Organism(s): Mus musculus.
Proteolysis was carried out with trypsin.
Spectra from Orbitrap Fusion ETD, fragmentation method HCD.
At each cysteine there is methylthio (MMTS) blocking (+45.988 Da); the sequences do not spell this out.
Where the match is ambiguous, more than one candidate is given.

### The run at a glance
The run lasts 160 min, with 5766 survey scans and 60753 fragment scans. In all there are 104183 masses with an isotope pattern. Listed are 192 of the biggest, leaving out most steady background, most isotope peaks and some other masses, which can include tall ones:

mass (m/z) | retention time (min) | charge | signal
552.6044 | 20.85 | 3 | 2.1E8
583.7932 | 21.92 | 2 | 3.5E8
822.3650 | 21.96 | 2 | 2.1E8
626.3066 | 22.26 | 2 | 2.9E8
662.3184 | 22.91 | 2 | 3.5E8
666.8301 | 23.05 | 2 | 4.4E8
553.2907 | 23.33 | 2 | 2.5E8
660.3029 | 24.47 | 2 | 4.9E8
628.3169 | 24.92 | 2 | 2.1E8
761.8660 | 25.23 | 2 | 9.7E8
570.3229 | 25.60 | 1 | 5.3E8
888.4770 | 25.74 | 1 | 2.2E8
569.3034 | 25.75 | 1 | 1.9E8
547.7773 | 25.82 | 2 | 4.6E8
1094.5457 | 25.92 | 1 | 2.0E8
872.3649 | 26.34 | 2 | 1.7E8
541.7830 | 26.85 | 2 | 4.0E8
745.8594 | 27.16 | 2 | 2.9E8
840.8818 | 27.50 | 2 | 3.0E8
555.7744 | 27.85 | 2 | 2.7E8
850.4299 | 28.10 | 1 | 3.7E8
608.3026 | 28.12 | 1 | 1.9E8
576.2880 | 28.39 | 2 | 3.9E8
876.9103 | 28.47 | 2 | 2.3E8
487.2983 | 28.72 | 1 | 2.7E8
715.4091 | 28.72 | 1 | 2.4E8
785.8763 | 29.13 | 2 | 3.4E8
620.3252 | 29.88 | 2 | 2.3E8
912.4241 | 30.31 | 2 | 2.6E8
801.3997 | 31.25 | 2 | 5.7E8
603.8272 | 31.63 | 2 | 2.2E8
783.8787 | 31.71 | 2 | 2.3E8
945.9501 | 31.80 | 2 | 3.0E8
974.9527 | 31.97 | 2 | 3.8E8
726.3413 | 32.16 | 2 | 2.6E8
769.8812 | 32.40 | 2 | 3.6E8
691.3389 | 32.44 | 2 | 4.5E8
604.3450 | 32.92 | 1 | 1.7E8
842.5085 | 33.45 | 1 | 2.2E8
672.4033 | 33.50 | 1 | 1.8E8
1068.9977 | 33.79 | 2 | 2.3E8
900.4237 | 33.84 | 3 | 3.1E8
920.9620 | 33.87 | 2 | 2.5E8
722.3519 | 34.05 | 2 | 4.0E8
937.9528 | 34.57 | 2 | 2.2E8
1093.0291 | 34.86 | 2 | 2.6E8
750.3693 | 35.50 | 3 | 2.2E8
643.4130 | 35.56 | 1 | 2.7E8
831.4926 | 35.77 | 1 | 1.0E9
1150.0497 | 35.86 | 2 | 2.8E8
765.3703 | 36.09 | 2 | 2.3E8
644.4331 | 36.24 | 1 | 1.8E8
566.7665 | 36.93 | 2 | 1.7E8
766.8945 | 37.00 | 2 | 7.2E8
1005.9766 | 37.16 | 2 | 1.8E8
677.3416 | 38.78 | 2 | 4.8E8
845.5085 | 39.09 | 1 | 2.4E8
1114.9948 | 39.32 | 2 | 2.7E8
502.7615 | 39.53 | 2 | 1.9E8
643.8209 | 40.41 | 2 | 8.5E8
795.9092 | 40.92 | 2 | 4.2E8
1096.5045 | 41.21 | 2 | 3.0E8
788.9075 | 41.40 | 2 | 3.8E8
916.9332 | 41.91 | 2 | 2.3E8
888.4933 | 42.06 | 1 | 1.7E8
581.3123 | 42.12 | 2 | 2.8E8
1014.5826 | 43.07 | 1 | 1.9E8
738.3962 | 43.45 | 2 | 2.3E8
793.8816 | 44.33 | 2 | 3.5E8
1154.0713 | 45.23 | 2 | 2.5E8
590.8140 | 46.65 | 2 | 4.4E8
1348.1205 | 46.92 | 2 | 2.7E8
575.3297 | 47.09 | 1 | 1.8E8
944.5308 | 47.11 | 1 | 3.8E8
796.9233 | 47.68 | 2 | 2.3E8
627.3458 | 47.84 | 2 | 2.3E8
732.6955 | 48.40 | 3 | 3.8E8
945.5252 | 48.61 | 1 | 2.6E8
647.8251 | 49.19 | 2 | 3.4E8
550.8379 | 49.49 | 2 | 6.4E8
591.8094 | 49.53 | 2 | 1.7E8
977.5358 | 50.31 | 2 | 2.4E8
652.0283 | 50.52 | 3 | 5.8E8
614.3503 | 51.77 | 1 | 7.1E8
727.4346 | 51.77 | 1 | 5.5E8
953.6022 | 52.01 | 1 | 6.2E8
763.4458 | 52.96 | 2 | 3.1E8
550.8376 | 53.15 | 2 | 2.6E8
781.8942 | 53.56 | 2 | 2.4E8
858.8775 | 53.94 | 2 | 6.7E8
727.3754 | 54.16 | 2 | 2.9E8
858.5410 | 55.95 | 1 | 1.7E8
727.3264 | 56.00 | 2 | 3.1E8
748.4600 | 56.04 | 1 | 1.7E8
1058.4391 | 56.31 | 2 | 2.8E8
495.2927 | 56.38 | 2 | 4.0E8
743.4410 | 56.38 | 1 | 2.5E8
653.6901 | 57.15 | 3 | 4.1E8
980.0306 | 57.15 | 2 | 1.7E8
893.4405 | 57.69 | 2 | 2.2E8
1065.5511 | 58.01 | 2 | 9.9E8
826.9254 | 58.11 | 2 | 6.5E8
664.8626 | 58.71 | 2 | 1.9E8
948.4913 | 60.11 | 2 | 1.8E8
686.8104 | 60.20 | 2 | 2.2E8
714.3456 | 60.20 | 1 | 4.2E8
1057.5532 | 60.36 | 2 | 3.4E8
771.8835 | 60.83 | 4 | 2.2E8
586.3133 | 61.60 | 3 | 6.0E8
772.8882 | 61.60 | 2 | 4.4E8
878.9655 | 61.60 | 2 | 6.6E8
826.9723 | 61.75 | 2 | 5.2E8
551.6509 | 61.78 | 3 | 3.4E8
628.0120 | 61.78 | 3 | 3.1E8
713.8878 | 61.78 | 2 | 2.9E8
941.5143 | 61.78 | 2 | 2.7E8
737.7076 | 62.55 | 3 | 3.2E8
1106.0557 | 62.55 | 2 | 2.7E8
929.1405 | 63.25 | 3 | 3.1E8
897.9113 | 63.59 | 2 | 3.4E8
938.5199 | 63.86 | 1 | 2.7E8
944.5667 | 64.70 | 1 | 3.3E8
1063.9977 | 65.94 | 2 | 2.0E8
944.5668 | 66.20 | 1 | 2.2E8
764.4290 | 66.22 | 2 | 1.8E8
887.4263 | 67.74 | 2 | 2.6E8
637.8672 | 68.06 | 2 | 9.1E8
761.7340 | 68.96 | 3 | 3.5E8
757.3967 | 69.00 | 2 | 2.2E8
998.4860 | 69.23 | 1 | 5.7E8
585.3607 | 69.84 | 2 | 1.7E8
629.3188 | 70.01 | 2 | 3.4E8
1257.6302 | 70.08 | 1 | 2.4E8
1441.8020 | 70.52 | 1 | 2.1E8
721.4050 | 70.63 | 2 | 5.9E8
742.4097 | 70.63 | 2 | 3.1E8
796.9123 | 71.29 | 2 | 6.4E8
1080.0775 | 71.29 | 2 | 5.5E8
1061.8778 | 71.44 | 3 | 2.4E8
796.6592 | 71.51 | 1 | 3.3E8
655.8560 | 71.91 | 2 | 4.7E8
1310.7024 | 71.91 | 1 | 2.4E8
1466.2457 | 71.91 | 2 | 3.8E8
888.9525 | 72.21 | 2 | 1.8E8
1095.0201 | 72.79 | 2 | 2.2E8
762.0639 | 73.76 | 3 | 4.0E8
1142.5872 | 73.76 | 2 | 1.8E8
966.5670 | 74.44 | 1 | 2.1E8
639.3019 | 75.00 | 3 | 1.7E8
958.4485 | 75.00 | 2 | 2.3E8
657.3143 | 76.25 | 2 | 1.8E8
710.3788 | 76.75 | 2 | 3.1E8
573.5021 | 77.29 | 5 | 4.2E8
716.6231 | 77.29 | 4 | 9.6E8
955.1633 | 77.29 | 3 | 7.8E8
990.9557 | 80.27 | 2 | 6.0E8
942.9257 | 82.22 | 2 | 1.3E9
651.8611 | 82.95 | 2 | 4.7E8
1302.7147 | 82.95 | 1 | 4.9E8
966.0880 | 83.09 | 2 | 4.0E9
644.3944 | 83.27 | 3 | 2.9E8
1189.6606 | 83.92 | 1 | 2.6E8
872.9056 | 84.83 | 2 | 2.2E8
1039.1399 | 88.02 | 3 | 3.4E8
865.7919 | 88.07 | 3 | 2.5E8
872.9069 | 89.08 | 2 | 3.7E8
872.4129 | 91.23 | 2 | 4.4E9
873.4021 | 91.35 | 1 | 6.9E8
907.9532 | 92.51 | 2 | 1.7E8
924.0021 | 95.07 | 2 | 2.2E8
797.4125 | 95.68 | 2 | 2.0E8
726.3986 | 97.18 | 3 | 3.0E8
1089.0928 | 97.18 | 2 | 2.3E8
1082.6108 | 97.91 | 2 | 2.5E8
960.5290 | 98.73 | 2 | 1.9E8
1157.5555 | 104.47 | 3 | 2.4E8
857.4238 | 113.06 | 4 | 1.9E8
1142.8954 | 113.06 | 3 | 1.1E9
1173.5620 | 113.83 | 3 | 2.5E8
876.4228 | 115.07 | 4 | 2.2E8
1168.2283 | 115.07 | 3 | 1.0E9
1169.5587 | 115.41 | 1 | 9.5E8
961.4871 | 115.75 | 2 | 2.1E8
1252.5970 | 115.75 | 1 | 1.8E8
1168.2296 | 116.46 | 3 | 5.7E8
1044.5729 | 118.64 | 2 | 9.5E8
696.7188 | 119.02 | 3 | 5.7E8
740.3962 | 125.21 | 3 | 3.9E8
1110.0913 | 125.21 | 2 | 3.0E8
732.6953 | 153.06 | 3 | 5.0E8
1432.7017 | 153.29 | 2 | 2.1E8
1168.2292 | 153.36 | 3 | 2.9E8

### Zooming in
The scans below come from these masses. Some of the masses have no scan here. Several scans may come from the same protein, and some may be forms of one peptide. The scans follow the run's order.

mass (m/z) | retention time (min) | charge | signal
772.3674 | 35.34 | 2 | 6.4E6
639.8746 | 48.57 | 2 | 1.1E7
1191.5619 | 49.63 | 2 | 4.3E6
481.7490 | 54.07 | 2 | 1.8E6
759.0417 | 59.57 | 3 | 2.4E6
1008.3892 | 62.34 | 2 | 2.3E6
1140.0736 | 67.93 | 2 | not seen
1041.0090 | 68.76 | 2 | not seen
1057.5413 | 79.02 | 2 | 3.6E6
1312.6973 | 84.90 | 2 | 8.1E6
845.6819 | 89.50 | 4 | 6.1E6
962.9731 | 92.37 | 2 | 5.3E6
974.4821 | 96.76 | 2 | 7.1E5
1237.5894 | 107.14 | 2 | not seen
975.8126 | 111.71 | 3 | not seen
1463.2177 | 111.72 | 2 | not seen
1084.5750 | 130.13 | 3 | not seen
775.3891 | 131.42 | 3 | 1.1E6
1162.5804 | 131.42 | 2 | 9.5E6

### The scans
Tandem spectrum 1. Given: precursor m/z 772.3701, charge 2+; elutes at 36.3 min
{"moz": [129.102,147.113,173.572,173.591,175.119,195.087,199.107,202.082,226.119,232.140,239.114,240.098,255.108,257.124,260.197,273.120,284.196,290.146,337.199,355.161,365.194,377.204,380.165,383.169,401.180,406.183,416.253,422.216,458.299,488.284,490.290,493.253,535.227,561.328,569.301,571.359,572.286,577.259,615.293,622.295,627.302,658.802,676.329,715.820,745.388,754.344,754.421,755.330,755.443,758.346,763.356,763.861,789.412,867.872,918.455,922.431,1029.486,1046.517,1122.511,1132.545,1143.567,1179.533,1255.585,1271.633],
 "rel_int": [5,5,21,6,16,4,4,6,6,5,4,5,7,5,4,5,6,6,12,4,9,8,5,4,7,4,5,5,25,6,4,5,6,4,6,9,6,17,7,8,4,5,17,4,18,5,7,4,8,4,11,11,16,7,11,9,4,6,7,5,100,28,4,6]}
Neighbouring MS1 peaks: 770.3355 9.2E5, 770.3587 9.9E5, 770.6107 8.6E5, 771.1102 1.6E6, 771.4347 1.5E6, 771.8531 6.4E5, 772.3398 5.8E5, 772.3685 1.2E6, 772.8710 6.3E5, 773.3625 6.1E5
Ion assignments:
ion	m/z
y1	175.119
internal QP	226.119
y2	232.140
b3-18	255.108
internal QQ	257.124
b3	273.120
internal PQE	355.161
b4-18	383.169
b4	401.180
y10^2	572.286
y5	577.259
y6	676.329
b7	755.330
prec-17^2	763.861
y7	789.412
y8	918.455
y9-17	1029.486
y9	1046.517
y10	1143.567
y11	1271.633
Peptide candidates:
* GSQQPQELVSEEGR (confidence 99%)

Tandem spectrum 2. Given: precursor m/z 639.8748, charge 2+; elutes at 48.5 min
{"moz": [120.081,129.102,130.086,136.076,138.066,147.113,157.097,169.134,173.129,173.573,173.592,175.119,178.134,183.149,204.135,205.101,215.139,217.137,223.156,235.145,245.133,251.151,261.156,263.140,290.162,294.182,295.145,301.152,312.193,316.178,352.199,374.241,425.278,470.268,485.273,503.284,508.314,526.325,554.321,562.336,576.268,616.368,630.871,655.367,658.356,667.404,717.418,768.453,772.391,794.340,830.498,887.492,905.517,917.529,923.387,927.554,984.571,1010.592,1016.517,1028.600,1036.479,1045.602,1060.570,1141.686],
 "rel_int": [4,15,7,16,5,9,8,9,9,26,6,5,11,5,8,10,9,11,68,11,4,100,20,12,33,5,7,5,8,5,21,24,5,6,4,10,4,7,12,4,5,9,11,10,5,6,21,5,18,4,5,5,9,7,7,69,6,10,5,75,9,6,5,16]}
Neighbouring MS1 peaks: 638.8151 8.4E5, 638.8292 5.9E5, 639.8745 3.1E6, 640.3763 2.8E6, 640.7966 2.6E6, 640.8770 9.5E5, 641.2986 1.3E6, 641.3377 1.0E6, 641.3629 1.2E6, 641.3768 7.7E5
Ion assignments:
ion	m/z
y1-18	129.102
y1-17	130.086
y1	147.113
y2	204.135
internal LT	215.139
a2	223.156
b2	251.151
y3	261.156
internal LTP-18	294.182
internal LTP	312.193
b3	352.199
y4	374.241
internal LTPI	425.278
y5-18	485.273
y5	503.284
internal PITLE	554.321
b5	562.336
y6	616.368
prec-18^2	630.871
internal PITLEL	667.404
y7	717.418
y8	830.498
b8	905.517
y9	927.554
y10-18	1010.592
y10	1028.600
y11	1141.686
Peptide candidates:
* HLTPITLELGGK (confidence 99%)

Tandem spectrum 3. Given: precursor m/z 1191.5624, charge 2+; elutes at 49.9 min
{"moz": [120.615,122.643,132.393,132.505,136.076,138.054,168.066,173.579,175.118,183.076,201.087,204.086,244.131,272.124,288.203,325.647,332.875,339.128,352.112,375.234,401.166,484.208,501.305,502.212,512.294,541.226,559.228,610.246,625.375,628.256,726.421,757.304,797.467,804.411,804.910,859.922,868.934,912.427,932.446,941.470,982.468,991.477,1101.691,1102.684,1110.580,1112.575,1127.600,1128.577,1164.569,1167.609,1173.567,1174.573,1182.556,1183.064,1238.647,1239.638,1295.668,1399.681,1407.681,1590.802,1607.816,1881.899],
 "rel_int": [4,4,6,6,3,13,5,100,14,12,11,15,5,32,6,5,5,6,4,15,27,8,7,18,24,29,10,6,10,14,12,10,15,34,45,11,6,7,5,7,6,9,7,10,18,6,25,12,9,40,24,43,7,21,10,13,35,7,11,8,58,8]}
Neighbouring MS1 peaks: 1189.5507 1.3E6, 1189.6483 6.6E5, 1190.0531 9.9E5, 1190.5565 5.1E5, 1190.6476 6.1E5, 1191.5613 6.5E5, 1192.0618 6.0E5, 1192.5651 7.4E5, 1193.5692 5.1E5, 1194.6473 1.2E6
Ion assignments:
ion	m/z
y1	175.118
b2-18	183.076
b2	201.087
a3	244.131
b3	272.124
y2	288.203
y3	375.234
b4	401.166
b5-18	484.208
b5	502.212
y4	512.294
b6-18	541.226
b6	559.228
y5	625.375
b7-18	628.256
y6	726.421
b8-18	757.304
y7	797.467
y16^2	804.411
y16^2 iso1	804.910
y17-18^2	859.922
y17^2	868.934
y19-17^2	932.446
y20-18^2	982.468
y20^2	991.477
y10	1110.580
y11	1167.609
prec-18^2	1182.556
prec-17^2	1183.064
y12	1238.647
y13	1295.668
y16-17	1590.802
y16	1607.816
Peptide candidates:
* [Acetyl]-SAAETGSEPSQGAGPSEATLHSLR (confidence 99%)

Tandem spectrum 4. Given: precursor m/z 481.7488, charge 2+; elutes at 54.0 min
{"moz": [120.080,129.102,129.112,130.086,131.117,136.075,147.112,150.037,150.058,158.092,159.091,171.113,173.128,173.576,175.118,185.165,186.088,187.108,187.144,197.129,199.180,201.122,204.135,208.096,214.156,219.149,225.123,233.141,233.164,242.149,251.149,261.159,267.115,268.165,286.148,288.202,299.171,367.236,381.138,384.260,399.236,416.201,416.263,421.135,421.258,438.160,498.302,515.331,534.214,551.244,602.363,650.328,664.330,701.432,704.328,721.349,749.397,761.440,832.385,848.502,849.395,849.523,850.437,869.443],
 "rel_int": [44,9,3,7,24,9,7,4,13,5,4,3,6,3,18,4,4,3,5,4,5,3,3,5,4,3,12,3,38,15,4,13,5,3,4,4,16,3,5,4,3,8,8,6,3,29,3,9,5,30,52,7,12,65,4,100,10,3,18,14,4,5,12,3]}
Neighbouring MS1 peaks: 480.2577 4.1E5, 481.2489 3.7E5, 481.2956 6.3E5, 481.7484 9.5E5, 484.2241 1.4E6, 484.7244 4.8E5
Ion assignments:
ion	m/z
y1-17	158.092
y1	175.118
a2	214.156
b2-17	225.123
b2	242.149
b3	299.171
y3	381.138
y4-17	421.135
y4	438.160
y5-17	534.214
y5	551.244
y6	664.330
y7-17	704.328
y7	721.349
y8-17	832.385
Peptide candidates:
* LQGLLGCGR (confidence 99%)
Likely co-fragmented peptide: LTVNDFVR (2+, m/z 482.27): y3 421.258, y5 650.328, y6 749.397, y7 850.437

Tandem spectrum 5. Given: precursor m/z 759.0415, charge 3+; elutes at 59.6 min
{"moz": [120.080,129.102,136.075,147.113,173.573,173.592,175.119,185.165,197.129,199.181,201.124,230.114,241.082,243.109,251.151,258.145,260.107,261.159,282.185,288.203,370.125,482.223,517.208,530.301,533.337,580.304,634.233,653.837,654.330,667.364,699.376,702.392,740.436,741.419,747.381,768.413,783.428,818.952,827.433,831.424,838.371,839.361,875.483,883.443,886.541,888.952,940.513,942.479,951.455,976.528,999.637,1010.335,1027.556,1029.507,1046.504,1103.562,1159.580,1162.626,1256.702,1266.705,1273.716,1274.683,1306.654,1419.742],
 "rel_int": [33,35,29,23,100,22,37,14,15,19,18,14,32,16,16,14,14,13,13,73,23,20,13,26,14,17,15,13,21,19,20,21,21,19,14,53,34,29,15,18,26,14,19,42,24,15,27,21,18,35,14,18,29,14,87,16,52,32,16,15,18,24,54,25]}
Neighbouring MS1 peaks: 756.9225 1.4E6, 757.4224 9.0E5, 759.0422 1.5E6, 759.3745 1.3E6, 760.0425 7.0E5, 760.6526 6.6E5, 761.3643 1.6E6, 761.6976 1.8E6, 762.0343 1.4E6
Ion assignments:
ion	m/z
imm F	120.080
imm Y	136.075
y1	175.119
a2	230.114
b2-17	241.082
internal NQ	243.109
internal LF	261.159
y2	288.203
b3-17	370.125
b4-18	482.223
internal YDTH	517.208
y4	530.301
y10^2	653.837
y5	667.364
y6	768.413
y13^2	831.424
b7-18	838.371
b7-17	839.361
y7	883.443
b8-18	951.455
y8	1046.504
y9	1159.580
y10	1306.654
y11	1419.742
Peptide candidates:
* QEELNNQLFLYDTHQNLR (confidence 99%)

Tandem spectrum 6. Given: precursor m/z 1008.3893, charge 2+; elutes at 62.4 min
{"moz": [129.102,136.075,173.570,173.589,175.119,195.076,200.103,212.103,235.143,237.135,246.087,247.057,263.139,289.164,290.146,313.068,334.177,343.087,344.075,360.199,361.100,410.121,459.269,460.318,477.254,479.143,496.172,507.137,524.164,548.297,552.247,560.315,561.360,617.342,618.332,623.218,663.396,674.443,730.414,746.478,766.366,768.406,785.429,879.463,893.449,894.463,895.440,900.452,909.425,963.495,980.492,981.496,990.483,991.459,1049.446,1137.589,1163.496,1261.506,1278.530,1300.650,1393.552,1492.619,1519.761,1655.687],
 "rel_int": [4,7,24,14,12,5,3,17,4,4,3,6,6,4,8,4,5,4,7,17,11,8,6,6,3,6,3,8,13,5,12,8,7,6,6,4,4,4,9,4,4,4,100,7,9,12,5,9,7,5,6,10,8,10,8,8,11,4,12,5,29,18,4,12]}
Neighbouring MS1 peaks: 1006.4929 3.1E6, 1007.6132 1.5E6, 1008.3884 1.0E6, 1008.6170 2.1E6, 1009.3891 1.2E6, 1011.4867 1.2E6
Ion assignments:
ion	m/z
imm Y	136.075
y1	175.119
b2-17	195.076
b2	212.103
internal YV-28	235.143
internal PC	247.057
internal YV	263.139
y2	289.164
internal CY	313.068
b3-18	343.087
b3-17	344.075
y3	360.199
b3	361.100
internal PCY	410.121
y4	459.269
a4	496.172
b4-17	507.137
b4	524.164
y5	560.315
y7-17	768.406
y7	785.429
y8	900.452
y9	1049.446
y10	1163.496
y11-17	1261.506
y11	1278.530
y12	1393.552
y13	1492.619
y14	1655.687
Peptide candidates:
* NPCYVDDNCDPQTVANR (confidence 99%)

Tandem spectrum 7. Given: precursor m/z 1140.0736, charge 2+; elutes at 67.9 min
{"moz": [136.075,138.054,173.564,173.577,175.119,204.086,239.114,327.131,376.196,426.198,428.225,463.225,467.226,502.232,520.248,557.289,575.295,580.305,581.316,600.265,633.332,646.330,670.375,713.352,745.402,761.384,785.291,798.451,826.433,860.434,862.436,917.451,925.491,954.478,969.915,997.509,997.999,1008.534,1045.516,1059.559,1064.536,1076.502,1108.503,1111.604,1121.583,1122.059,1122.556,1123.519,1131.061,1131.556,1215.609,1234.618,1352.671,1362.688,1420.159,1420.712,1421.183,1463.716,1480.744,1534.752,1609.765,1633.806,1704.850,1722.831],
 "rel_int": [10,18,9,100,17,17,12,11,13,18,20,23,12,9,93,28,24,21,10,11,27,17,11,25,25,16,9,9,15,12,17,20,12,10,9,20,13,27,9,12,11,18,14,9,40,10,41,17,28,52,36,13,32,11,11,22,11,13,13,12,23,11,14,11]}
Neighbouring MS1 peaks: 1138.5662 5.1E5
Ion assignments:
ion	m/z
b5-18	426.198
y4	428.225
b6	557.289
y5	575.295
y6	646.330
b7	670.375
y7	745.402
y8	860.434
y9	917.451
y19^2	997.509
y10	1045.516
b10	1064.536
prec-18^2	1131.061
prec-17^2	1131.556
y12	1215.609
y13	1352.671
b13	1362.688
y14-17	1463.716
y14	1480.744
b15	1534.752
y15	1609.765
b16	1633.806
b17	1704.850
y16	1722.831
Peptide candidates:
* DAVSALLEQHGLQGDVAFGHSK (confidence 99%)

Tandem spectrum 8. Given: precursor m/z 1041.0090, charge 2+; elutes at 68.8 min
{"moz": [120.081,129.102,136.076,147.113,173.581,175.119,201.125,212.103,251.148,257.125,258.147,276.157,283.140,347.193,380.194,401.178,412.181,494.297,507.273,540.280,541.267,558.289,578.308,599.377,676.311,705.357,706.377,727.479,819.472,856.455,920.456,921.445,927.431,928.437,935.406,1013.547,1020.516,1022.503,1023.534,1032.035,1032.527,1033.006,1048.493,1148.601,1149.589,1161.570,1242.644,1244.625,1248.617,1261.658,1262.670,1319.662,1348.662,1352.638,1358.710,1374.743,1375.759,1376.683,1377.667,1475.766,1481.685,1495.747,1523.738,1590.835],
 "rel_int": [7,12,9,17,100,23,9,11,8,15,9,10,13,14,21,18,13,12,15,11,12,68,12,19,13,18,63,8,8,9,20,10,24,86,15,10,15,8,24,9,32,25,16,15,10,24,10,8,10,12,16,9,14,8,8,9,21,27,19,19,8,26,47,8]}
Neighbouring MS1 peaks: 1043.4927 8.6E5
Ion assignments:
ion	m/z
imm F	120.081
y1-18	129.102
y1	147.113
y2-18	258.147
y2	276.157
internal PNA	283.140
y3	347.193
b3	401.178
internal PNAE	412.181
y5-18	540.280
y5-17	541.267
y5	558.289
b5	676.311
y6	705.357
y8	920.456
b7	935.406
b8	1048.493
b9	1161.570
b10	1248.617
b11	1376.683
a12	1495.747
b12	1523.738
Peptide candidates:
* REDFQMQLLSQFPNAEK (confidence 99%)

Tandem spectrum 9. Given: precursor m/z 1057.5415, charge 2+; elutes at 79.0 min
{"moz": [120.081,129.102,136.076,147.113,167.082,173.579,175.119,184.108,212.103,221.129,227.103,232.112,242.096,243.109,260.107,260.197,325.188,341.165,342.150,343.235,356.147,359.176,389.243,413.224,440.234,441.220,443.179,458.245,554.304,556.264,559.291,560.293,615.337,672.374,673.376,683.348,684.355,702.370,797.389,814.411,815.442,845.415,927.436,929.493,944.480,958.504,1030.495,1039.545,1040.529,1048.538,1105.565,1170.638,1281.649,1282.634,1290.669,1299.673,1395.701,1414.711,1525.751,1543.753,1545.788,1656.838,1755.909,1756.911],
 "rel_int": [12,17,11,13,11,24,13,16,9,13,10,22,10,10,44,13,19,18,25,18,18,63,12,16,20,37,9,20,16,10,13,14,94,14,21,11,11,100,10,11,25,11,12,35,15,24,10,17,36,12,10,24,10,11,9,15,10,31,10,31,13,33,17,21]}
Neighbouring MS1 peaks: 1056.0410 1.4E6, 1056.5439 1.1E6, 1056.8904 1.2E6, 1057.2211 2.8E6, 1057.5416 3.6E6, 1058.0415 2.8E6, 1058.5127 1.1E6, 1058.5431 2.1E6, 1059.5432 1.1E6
Ion assignments:
ion	m/z
y1-18	129.102
y1	147.113
internal PE	227.103
a2	232.112
b2-18	242.096
internal QN	243.109
b2	260.107
y2	260.197
b3-18	341.165
b3-17	342.150
internal PEE	356.147
b3	359.176
y3	389.243
b4-18	440.234
b4-17	441.220
internal SPEE	443.179
b4	458.245
b5-17	554.304
y5	615.337
b6-17	683.348
y6-18	684.355
y6	702.370
b7-18	797.389
y8	929.493
y9-18	1039.545
y9-17	1040.529
prec-18^2	1048.538
y10	1170.638
y11	1299.673
y12	1414.711
y13-18	1525.751
y13	1543.753
y14	1656.838
y15	1755.909
y15 iso1	1756.911
Peptide candidates:
* QMVVLEDELQNISPEELK (confidence 99%)

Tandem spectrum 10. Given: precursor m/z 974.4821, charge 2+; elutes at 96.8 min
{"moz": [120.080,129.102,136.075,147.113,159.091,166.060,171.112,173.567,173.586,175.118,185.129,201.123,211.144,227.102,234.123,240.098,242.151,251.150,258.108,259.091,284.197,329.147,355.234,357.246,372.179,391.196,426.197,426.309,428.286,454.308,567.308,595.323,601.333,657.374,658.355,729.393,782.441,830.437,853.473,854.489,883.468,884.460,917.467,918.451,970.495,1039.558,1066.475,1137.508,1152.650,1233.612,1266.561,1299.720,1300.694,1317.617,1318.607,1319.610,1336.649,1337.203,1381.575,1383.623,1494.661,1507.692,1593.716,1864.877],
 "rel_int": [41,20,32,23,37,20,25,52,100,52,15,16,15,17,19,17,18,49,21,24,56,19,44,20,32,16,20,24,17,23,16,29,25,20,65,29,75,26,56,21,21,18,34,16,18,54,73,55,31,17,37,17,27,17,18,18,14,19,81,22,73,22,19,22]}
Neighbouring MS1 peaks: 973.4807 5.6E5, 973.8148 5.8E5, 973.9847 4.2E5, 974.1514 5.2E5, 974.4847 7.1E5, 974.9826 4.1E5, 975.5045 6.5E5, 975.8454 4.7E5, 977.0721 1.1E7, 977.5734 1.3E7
Ion assignments:
ion	m/z
b2	171.112
y1	175.118
b3	284.197
b4	355.234
y3	391.196
a5	426.309
b5	454.308
y5	601.333
y6	658.355
y7	729.393
y8	830.437
y9	917.467
y10	1066.475
y11	1137.508
y12	1266.561
y13	1381.575
y14	1494.661
y15	1593.716
Peptide candidates:
* GILAVLDEACSTAGPITDR (confidence 99%)

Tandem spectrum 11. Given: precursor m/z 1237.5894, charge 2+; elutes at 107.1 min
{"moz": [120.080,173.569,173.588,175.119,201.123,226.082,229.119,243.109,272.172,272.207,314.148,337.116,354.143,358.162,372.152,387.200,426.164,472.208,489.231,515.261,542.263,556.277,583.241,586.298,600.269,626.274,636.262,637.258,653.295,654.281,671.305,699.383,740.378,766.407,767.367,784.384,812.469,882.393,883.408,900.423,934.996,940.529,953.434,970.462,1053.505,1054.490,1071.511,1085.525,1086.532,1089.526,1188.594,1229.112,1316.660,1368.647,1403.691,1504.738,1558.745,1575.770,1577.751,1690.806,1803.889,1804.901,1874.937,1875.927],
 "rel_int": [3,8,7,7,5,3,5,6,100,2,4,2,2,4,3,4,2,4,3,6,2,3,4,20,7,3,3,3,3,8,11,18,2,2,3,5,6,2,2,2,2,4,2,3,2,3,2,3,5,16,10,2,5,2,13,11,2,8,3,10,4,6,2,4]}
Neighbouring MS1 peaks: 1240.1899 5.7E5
Ion assignments:
ion	m/z
y1	175.119
a2	201.123
b2	229.119
internal NQ	243.109
y2	272.172
internal NQA	314.148
internal ENQ-18	354.143
b3	358.162
internal ENQ	372.152
y3	387.200
b4	472.208
y4	515.261
b5-17	583.241
y5	586.298
b5	600.269
b6-18	653.295
b6-17	654.281
b6	671.305
y6	699.383
b7-17	767.367
b7	784.384
y7	812.469
b8-17	882.393
y8	940.529
b9-17	953.434
b9	970.462
b10-18	1053.505
b10-17	1054.490
b10	1071.511
y9	1089.526
y10	1188.594
y11	1316.660
b13-17	1368.647
y12	1403.691
y13	1504.738
y14-17	1558.745
y14	1575.770
y15	1690.806
y16	1803.889
y16 iso1	1804.901
y17	1874.937
y17 iso1	1875.927
Peptide candidates:
* DLENQALDATSQVCQILAQDPR (confidence 99%)

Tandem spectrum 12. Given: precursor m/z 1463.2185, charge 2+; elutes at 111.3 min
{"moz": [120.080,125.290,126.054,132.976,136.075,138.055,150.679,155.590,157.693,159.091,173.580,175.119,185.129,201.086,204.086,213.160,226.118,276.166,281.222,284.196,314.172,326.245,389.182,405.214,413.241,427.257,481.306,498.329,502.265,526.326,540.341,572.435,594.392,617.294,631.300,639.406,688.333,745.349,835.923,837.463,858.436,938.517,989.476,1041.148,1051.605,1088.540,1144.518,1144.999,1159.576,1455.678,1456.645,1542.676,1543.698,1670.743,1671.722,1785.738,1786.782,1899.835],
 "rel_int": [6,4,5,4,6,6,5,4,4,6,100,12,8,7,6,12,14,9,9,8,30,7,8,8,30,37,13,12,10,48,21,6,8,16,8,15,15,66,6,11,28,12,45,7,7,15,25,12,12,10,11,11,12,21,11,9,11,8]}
Ion assignments:
ion	m/z
imm F	120.080
imm Y	136.075
y1	175.119
internal LA	185.129
internal AE	201.086
b2	213.160
internal PQ	226.118
y2	276.166
b3	284.196
internal LAE	314.172
internal PQY	389.182
y3	405.214
b4	413.241
internal LAEL	427.257
a5	498.329
internal LPQY	502.265
b5	526.326
internal PQYLD	617.294
y5	631.300
b6	639.406
y6	688.333
y7	745.349
y8	858.436
y9	989.476
y10	1088.540
y11	1159.576
y14	1542.676
y15	1670.743
y16	1785.738
Peptide candidates:
* VLAELLPQYLDQSCFAVMLGGPEETR (confidence 99%)

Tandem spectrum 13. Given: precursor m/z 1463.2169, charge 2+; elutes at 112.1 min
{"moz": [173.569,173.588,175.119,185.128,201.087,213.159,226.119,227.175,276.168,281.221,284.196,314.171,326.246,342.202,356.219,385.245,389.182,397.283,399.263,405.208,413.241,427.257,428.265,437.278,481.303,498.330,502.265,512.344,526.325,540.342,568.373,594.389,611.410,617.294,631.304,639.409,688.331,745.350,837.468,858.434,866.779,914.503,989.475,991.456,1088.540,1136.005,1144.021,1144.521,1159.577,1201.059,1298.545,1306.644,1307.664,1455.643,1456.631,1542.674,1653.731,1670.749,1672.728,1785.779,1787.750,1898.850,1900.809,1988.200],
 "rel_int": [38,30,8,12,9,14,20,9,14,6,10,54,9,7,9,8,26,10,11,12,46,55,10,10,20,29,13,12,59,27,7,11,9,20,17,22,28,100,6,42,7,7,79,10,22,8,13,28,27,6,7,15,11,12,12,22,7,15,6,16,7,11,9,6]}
Same precursor as scan 12. Shared peaks include scan 12's y6, y7, y8, y9, y10, y11, y14 and y15.
Ion assignments:
ion	m/z
y1	175.119
internal LA	185.128
internal AE	201.087
b2	213.159
internal PQ	226.119
internal LL	227.175
y2	276.168
b3	284.196
internal LAE	314.171
internal ELL	356.219
a4	385.245
internal PQY	389.182
y3	405.208
b4	413.241
internal LAEL	427.257
a5	498.330
internal LPQY	502.265
b5	526.325
a6	611.410
internal PQYLD	617.294
y5	631.304
b6	639.409
y6	688.331
y7	745.350
y8	858.434
y9	989.475
y10	1088.540
y20^2	1144.021
y20^2 iso1	1144.521
y11	1159.577
y12	1306.644
y13	1455.643
y14	1542.674
y15-17	1653.731
y15	1670.749
y16	1785.779
y17	1898.850
Peptide candidates:
* VLAELLPQYLDQSCFAVMLGGPEETR (confidence 99%)

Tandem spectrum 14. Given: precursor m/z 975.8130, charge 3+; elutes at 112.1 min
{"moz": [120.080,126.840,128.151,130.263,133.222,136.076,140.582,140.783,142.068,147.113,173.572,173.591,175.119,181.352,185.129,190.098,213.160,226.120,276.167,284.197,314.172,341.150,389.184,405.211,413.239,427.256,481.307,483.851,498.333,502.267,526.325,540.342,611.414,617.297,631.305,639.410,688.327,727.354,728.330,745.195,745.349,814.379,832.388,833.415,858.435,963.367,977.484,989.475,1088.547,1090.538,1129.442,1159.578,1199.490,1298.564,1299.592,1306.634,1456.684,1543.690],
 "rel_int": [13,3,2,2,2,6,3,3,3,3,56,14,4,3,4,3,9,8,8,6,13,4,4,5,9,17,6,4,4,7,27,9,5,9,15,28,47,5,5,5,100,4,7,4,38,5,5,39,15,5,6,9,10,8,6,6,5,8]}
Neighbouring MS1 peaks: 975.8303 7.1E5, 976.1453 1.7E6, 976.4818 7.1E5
The same neutral mass as scan 13, in a different charge state and at about the same time. Recurring here: scan 13's y3, y5, y6, y7, y8, y9, y10 and y11.
Ion assignments:
ion	m/z
imm F	120.080
imm Y	136.076
y1	175.119
internal LA	185.129
b2	213.160
internal PQ	226.120
y2	276.167
b3	284.197
internal LAE	314.172
internal PQY	389.184
y3	405.211
b4	413.239
internal LAEL	427.256
a5	498.333
internal LPQY	502.267
b5	526.325
a6	611.414
internal PQYLD	617.297
y5	631.305
b6	639.410
y6	688.327
y13^2	728.330
y7	745.349
y8	858.435
y9	989.475
y10	1088.547
y11	1159.578
Peptide candidates:
* VLAELLPQYLDQSCFAVMLGGPEETR (confidence 99%)

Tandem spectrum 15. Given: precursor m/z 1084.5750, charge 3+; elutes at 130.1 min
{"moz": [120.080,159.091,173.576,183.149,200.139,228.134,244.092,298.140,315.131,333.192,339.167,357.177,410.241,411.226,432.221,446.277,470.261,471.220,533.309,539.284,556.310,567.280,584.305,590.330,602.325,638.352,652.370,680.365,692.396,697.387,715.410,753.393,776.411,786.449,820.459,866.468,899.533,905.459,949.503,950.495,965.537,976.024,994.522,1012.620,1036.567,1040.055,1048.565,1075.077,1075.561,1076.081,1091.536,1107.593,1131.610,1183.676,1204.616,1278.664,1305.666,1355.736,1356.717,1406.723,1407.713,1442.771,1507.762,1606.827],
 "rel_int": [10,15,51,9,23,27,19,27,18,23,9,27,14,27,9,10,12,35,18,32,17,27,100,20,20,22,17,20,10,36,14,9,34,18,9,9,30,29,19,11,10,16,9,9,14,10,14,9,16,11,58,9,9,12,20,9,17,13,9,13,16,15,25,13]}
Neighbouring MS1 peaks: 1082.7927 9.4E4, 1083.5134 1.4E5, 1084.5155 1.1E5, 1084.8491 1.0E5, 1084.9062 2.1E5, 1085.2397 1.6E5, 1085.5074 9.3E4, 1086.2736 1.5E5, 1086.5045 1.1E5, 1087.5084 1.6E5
Ion assignments:
ion	m/z
imm W	159.091
a2	200.139
b2	228.134
internal EN	244.092
internal PAE	298.140
y2	333.192
b3-18	339.167
b3	357.177
internal PLAQ	410.241
internal IPAE	411.226
y3	446.277
internal IENI	470.261
b4	471.220
y4	533.309
internal PLAQE	539.284
a5	556.310
b5-17	567.280
b5	584.305
y5	590.330
internal PLAQEV	638.352
b6-17	680.365
b6	697.387
y6	776.411
y7	905.459
b9	994.522
y8	1091.536
y9	1204.616
y10	1305.666
y11	1406.723
y12	1507.762
y13	1606.827
Peptide candidates:
* NIENIIPAEIPLAQEVTTTLWEWGSIWK (confidence 99%)

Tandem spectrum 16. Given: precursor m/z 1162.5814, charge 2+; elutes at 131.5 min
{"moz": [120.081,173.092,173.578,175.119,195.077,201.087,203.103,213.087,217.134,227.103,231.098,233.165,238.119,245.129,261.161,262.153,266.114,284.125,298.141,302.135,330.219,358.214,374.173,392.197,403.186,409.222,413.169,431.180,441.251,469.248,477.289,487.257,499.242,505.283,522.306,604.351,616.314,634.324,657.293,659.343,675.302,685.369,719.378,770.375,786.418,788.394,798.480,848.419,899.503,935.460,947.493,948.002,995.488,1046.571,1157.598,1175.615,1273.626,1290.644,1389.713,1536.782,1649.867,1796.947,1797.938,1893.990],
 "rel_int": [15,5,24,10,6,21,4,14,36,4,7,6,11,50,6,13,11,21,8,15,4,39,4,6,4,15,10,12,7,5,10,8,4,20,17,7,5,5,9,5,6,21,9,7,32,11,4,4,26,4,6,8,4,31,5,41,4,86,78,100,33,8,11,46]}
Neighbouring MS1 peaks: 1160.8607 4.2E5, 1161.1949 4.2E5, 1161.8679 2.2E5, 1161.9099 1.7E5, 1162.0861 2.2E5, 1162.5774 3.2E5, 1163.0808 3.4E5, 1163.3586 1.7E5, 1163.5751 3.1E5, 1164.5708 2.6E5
Ion assignments:
ion	m/z
imm F	120.081
internal TA	173.092
y1	175.119
internal AE	201.087
a2	203.103
b2-18	213.087
internal EP	227.103
b2	231.098
internal FL-28	233.165
y2-17	245.129
internal FL	261.161
y2	262.153
b3-18	284.125
internal AEP	298.141
b3	302.135
internal PFL	358.214
internal EPF	374.173
y3-17	392.197
a4	403.186
y3	409.222
b4-18	413.169
b4	431.180
internal EPFL	487.257
y4-17	505.283
y4	522.306
internal PFLFV	604.351
b6-18	657.293
b6	675.302
y5	685.369
internal PFLFVD	719.378
b7-18	770.375
y6	786.418
b7	788.394
y7	899.503
b8	935.460
y15^2	947.493
y15^2 iso1	948.002
y8	1046.571
y9-18	1157.598
y9	1175.615
y10-17	1273.626
y10	1290.644
y11	1389.713
y12	1536.782
y13	1649.867
y14	1796.947
y14 iso1	1797.938
y15	1893.990
Peptide candidates:
* ETAEPFLFVDEFLTYLFSR (confidence 99%)

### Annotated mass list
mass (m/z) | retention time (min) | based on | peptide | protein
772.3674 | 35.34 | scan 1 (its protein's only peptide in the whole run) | GSQQPQELVSEEGR | Cd79b (rests on one peptide)
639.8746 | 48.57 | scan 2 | HLTPITLELGGK | Aldh3b2 (or a close relative)
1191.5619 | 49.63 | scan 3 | [Acetyl]-SAAETGSEPSQGAGPSEATLHSLR | Aldh3b2
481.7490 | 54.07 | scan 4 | LQGLLGCGR | Aldh3b2 (or a close relative)
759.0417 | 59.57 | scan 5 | QEELNNQLFLYDTHQNLR | Plcg2
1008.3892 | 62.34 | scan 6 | NPCYVDDNCDPQTVANR | Aldh3b2 (or a close relative)
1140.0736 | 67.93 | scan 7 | DAVSALLEQHGLQGDVAFGHSK | Myo1g
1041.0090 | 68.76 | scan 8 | REDFQMQLLSQFPNAEK | Dock2
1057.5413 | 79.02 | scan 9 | QMVVLEDELQNISPEELK | Gmfg
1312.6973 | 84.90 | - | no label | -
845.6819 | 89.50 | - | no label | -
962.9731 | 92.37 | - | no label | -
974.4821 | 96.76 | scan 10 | GILAVLDEACSTAGPITDR | Myo1g
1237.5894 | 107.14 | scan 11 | DLENQALDATSQVCQILAQDPR | Uncharacterized protein (A0ABJ3HPG1)
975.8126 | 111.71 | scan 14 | VLAELLPQYLDQSCFAVMLGGPEETR | Aldh3b2
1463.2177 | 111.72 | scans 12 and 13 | VLAELLPQYLDQSCFAVMLGGPEETR | Aldh3b2
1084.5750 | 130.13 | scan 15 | NIENIIPAEIPLAQEVTTTLWEWGSIWK | Dock2
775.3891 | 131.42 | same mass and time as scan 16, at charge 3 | ETAEPFLFVDEFLTYLFSR | Plcg2
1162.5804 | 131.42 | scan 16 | ETAEPFLFVDEFLTYLFSR | Plcg2

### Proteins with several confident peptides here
- Scans 2, 3, 4, 6, 12, 13 and 14: 5 peptides of Aldehyde dehydrogenase family 3 member B2 (Aldh3b2, E9Q3E1). These scans cover residues 2-25, 162-187, 216-244 and 307-315 of its 479 residues. 3 of the peptides could also come from a close relative.
- Scans 5 and 16: 2 peptides of 1-phosphatidylinositol 4,5-bisphosphate phosphodiesterase gamma-2 (Plcg2, Q8CIH5). These scans cover residues 279-297 and 1207-1224 of its 1265 residues.
- Scans 7 and 10: 2 peptides of Unconventional myosin-Ig (Myo1g, Q5SUA5). These scans cover residues 469-487 and 675-696 of its 1024 residues.
- Scans 8 and 15: 2 peptides of Dedicator of cytokinesis protein 2 (Dock2, Q8C3J5). These scans cover residues 76-103 and 1370-1386 of its 1828 residues.